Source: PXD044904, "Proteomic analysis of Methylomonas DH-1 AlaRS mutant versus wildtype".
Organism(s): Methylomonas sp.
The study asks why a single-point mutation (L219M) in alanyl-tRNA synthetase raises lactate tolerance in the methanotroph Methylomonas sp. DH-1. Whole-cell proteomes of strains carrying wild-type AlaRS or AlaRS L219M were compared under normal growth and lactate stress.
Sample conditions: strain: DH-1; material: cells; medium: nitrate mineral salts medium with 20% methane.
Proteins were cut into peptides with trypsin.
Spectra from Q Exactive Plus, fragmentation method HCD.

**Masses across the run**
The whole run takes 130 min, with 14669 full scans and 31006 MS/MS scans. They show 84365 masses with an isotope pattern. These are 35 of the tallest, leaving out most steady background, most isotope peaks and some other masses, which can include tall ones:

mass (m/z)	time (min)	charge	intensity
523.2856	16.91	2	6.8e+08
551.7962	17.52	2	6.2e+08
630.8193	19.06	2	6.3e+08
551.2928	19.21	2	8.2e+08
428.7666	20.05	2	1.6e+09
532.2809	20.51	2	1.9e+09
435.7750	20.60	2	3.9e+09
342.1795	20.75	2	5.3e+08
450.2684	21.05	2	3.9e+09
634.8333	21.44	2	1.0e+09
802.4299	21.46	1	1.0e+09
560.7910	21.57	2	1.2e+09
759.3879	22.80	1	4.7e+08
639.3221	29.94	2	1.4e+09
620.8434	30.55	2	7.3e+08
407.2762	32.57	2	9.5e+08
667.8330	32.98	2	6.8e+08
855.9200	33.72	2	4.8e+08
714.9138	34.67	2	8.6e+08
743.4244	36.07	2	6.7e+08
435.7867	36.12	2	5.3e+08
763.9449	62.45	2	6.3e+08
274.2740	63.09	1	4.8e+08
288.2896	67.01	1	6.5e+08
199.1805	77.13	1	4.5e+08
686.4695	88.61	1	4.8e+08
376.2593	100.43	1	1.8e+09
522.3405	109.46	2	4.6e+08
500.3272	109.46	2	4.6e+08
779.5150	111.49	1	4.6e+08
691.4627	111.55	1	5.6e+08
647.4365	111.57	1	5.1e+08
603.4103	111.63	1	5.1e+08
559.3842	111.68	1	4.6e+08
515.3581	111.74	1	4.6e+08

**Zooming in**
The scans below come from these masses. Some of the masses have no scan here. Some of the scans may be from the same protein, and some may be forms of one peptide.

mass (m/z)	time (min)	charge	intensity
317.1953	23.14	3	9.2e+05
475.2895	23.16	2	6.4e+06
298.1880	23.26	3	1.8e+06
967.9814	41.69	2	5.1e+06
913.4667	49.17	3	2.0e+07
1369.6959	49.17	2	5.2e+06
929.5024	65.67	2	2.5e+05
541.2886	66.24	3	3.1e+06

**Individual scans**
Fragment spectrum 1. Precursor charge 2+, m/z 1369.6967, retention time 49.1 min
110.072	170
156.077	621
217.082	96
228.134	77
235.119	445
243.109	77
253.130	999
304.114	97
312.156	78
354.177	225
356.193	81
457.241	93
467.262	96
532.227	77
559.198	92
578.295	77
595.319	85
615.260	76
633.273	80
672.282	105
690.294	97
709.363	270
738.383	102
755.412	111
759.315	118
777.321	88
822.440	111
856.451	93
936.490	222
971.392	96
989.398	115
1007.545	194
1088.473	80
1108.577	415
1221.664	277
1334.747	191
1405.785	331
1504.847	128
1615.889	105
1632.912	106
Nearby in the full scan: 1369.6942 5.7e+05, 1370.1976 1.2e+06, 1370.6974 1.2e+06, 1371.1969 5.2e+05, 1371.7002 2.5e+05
First choice: LSDTDTGSTEVQVALLTANINQLTPH
Posterior probability: 99%
From: Small ribosomal subunit protein uS15 (rpsO, A0A177MGK4, Methylomonas methanica)
Identified fragments:
110.072	170	imm H
156.077	621	y1
217.082	96	int. DT
228.134	77	int. VQ
235.119	445	y2-H2O
243.109	77	int. NQ
253.130	999	y2
304.114	97	int. SDT
312.156	78	none
354.177	225	y3
356.193	81	int. INQ
457.241	93	int. NQLT
467.262	96	y4
532.227	77	b5
559.198	92	none
578.295	77	y5-NH3
595.319	85	y5
615.260	76	b6-H2O
633.273	80	b6
672.282	105	b7-H2O
690.294	97	b7
709.363	270	y6
738.383	102	none
755.412	111	none
759.315	118	b8-H2O
777.321	88	b8
822.440	111	y7
856.451	93	none
936.490	222	y8
971.392	96	none
989.398	115	b10-H2O
1007.545	194	none
1088.473	80	b11-H2O
1108.577	415	y10
1221.664	277	y11
1334.747	191	y12
1405.785	331	y13
1504.847	128	y14
1615.889	105	y15-NH3
1632.912	106	y15

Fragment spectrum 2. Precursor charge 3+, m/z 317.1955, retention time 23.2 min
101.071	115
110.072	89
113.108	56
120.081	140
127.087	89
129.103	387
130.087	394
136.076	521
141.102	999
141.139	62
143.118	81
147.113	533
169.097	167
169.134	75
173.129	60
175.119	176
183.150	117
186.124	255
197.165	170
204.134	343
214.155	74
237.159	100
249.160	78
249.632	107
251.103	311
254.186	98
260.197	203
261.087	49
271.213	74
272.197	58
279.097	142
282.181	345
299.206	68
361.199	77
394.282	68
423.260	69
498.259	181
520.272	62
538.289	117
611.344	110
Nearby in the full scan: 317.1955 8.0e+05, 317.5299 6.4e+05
First choice: [Carbamidomethyl]-KLLDYLK
Posterior probability: 85%
Competing matches: K[Carbamidomethyl]LLDYLK, 5%
The peaks do not settle the modification site.
From: Small ribosomal subunit protein uS15 (rpsO, A0A177MGK4, Methylomonas methanica)
Identified fragments (first sequence):
101.071	115	none
110.072	89	none
113.108	56	none
120.081	140	none
127.087	89	none
129.103	387	y1-H2O
130.087	394	y1-NH3
136.076	521	imm Y
141.102	999	b2-H2O^2+
141.139	62	none
143.118	81	none
147.113	533	y1
169.097	167	none
169.134	75	none
173.129	60	none
175.119	176	none
183.150	117	none
186.124	255	b1
197.165	170	none
204.134	343	none
214.155	74	none
237.159	100	none
249.160	78	none
249.632	107	none
251.103	311	int. DY-CO
254.186	98	none
260.197	203	y2
261.087	49	none
271.213	74	a2
272.197	58	none
279.097	142	int. DY
282.181	345	b2-NH3
299.206	68	b2
361.199	77	none
394.282	68	b3-H2O
423.260	69	y3
498.259	181	none
520.272	62	y4-H2O
538.289	117	y4
611.344	110	none

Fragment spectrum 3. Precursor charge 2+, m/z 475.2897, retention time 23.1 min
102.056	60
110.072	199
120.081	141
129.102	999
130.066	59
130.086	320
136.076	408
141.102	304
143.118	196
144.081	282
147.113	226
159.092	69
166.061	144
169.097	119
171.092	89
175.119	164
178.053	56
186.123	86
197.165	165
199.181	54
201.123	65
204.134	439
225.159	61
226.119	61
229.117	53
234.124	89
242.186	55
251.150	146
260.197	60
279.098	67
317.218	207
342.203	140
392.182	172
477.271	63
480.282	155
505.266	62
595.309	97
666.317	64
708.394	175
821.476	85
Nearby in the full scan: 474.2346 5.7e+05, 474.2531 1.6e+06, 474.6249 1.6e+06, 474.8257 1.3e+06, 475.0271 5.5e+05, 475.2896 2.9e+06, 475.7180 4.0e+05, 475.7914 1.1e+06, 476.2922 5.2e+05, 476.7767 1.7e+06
First choice: KLLDYLK[Carbamidomethyl]
Posterior probability: 50%
Competing matches: KLLD[Carbamidomethyl]YLK, 5%
The peaks do not settle the modification site.
From: Small ribosomal subunit protein uS15 (rpsO, A0A177MGK4, Methylomonas methanica), if the peptide is right
Identified fragments (first sequence):
102.056	60	none
110.072	199	none
120.081	141	none
129.102	999	none
130.066	59	none
130.086	320	none
136.076	408	imm Y
141.102	304	none
143.118	196	none
144.081	282	none
147.113	226	none
159.092	69	none
166.061	144	none
169.097	119	none
171.092	89	none
175.119	164	none
178.053	56	none
186.123	86	y1-H2O
197.165	165	none
199.181	54	none
201.123	65	none
204.134	439	y1
225.159	61	b2-NH3
226.119	61	none
229.117	53	none
234.124	89	none
242.186	55	b2
251.150	146	none
260.197	60	none
279.098	67	none
317.218	207	y2
342.203	140	int. LLD
392.182	172	int. LDY
477.271	63	none
480.282	155	y3
505.266	62	int. LLDY
595.309	97	y4
666.317	64	none
708.394	175	y5
821.476	85	y6

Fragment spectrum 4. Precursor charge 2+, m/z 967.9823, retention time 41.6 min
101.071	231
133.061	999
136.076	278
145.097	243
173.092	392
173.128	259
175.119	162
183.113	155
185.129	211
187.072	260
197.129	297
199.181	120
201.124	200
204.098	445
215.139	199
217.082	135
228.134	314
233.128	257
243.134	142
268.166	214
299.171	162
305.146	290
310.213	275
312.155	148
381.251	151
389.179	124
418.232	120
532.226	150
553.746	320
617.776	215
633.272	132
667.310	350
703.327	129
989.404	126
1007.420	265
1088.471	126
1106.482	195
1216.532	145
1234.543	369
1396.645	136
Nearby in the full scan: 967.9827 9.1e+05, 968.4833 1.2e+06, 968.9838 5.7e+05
Compared with scan 1, the neutral mass is about 803.43 Da lighter. Recurring here: that scan's b5 and b6. Shifted by that mass: that scan's y8 to 133.061 (y1 here), y10 to 305.146 (y3 here), y11 to 418.232 (y4 here).
First choice: LSDTDTGSTEVQVALLTAN
Posterior probability: 99%
From: Small ribosomal subunit protein uS15 (rpsO, A0A177MGK4, Methylomonas methanica)
Identified fragments:
101.071	231	imm Q
133.061	999	y1
136.076	278	none
145.097	243	int. TA-CO
173.092	392	int. TA
173.128	259	a2
175.119	162	none
183.113	155	b2-H2O
185.129	211	int. AL
187.072	260	y2-NH3
197.129	297	int. LT-H2O
199.181	120	none
201.124	200	b2
204.098	445	y2
215.139	199	int. LT
217.082	135	int. DT
228.134	314	int. VQ
233.128	257	none
243.134	142	none
268.166	214	none
299.171	162	int. QVA
305.146	290	y3
310.213	275	none
312.155	148	none
381.251	151	none
389.179	124	none
418.232	120	y4
532.226	150	b5
553.746	320	none
617.776	215	none
633.272	132	b6
667.310	350	none
703.327	129	none
989.404	126	b10-H2O
1007.420	265	b10
1088.471	126	b11-H2O
1106.482	195	b11
1216.532	145	b12-H2O
1234.543	369	b12
1396.645	136	none

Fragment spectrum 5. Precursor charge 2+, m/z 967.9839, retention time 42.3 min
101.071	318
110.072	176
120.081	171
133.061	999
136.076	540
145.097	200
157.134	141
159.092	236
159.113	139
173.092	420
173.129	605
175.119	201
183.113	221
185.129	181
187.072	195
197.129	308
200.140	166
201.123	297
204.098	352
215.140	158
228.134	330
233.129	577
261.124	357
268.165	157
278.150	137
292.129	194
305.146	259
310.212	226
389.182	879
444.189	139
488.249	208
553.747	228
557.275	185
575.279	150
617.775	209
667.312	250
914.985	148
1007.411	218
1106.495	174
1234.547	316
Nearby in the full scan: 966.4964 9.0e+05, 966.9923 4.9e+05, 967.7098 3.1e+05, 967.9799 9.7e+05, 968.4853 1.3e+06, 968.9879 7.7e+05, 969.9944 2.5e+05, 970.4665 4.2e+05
Same precursor as scan 4. Shared peaks include that scan's b2, b10, b11, b12, y1, y2 and y3.
First choice: LSDTDTGSTEVQVALLTAN
Posterior probability: 90%
From: Small ribosomal subunit protein uS15 (rpsO, A0A177MGK4, Methylomonas methanica)
Identified fragments:
101.071	318	imm Q
110.072	176	none
120.081	171	none
133.061	999	y1
136.076	540	none
145.097	200	none
157.134	141	none
159.092	236	none
159.113	139	none
173.092	420	none
173.129	605	a2
175.119	201	none
183.113	221	b2-H2O
185.129	181	none
187.072	195	y2-NH3
197.129	308	none
200.140	166	none
201.123	297	b2
204.098	352	y2
215.140	158	none
228.134	330	none
233.129	577	none
261.124	357	none
268.165	157	none
278.150	137	none
292.129	194	none
305.146	259	y3
310.212	226	none
389.182	879	none
444.189	139	none
488.249	208	none
553.747	228	none
557.275	185	none
575.279	150	none
617.775	209	none
667.312	250	none
914.985	148	none
1007.411	218	b10
1106.495	174	b11
1234.547	316	b12

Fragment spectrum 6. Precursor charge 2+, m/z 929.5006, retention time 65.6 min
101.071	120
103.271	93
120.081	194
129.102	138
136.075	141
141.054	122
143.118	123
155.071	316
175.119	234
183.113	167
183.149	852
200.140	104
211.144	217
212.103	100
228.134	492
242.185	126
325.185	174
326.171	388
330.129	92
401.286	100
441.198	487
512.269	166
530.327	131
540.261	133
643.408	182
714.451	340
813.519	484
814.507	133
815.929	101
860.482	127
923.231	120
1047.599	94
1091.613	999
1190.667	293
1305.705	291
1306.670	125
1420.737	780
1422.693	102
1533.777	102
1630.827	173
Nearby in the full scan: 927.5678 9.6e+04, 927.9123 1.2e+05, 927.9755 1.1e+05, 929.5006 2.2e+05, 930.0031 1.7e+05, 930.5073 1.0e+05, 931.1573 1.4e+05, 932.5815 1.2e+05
First choice: LNPIDDVYDVALELLR
Posterior probability: 99%
From: Uncharacterized protein (A1356_08945, A0AA91DF00, Methylomonas koyamae)
Identified fragments:
101.071	120	none
103.271	93	none
120.081	194	none
129.102	138	none
136.075	141	imm Y
141.054	122	none
143.118	123	none
155.071	316	none
175.119	234	y1
183.113	167	none
183.149	852	int. PI-CO
200.140	104	a2
211.144	217	int. PI
212.103	100	int. NP
228.134	492	b2
242.185	126	none
325.185	174	b3
326.171	388	int. PID
330.129	92	int. DDV
401.286	100	y3
441.198	487	int. PIDD
512.269	166	none
530.327	131	y4
540.261	133	none
643.408	182	y5
714.451	340	y6
813.519	484	y7
814.507	133	none
815.929	101	y14^2+
860.482	127	none
923.231	120	none
1047.599	94	none
1091.613	999	y9
1190.667	293	y10
1305.705	291	y11
1306.670	125	none
1420.737	780	y12
1422.693	102	none
1533.777	102	none
1630.827	173	none

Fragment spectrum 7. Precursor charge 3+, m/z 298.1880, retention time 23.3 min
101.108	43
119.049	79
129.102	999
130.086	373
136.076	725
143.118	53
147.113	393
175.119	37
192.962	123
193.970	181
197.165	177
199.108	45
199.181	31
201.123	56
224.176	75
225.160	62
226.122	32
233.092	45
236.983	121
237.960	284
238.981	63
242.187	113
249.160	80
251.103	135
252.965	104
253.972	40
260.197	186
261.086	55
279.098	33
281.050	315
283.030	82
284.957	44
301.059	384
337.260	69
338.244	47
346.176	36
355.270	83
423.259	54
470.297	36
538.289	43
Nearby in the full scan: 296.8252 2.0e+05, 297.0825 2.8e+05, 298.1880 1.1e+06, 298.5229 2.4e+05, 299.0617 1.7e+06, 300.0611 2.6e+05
Compared with scan 2, this peptide measures about 57.02 Da lighter. The peaks in common include scan 2's y1, y2, y3 and y4. Shifted by that mass: that scan's b2 to 242.187.
First choice: KLLDYLK
Posterior probability: 80%
Competing matches: LKIDYLK, 20%
More than one peptide fits the precursor and some of the fragments.
From: Small ribosomal subunit protein uS15 (rpsO, A0A177MGK4, Methylomonas methanica), if the peptide is right
Identified fragments (first sequence):
101.108	43	a1
119.049	79	none
129.102	999	y1-H2O
130.086	373	y1-NH3
136.076	725	imm Y
143.118	53	none
147.113	393	y1
175.119	37	none
192.962	123	none
193.970	181	none
197.165	177	none
199.108	45	none
199.181	31	none
201.123	56	none
224.176	75	b2-H2O
225.160	62	b2-NH3
226.122	32	none
233.092	45	none
236.983	121	none
237.960	284	none
238.981	63	none
242.187	113	b2
249.160	80	none
251.103	135	none
252.965	104	none
253.972	40	none
260.197	186	y2
261.086	55	none
279.098	33	none
281.050	315	none
283.030	82	none
284.957	44	none
301.059	384	none
337.260	69	b3-H2O
338.244	47	b3-NH3
346.176	36	none
355.270	83	b3
423.259	54	y3
470.297	36	b4
538.289	43	y4

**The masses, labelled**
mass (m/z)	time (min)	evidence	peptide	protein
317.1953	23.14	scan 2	[Carbamidomethyl]-KLLDYLK (site uncertain)	rpsO
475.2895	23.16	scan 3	KLLDYLK[Carbamidomethyl] (only a guess)	rpsO, if the peptide is right
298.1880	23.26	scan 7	KLLDYLK (uncertain)	rpsO, if the peptide is right
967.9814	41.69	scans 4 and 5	LSDTDTGSTEVQVALLTAN	rpsO
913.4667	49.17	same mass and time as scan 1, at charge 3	LSDTDTGSTEVQVALLTANINQLTPH	rpsO
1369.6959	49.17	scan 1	LSDTDTGSTEVQVALLTANINQLTPH	rpsO
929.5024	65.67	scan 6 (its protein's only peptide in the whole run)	LNPIDDVYDVALELLR	Uncharacterized protein (A0AA91DF00) (rests on one peptide)
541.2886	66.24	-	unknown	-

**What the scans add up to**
- Scans 1, 2, 4 and 5: 3 peptides of Small ribosomal subunit protein uS15 (rpsO, A0A177MGK4, Methylomonas methanica). These scans cover residues 17-42 and 65-71 of its 89 residues. Scans 3 and 7 may belong here too.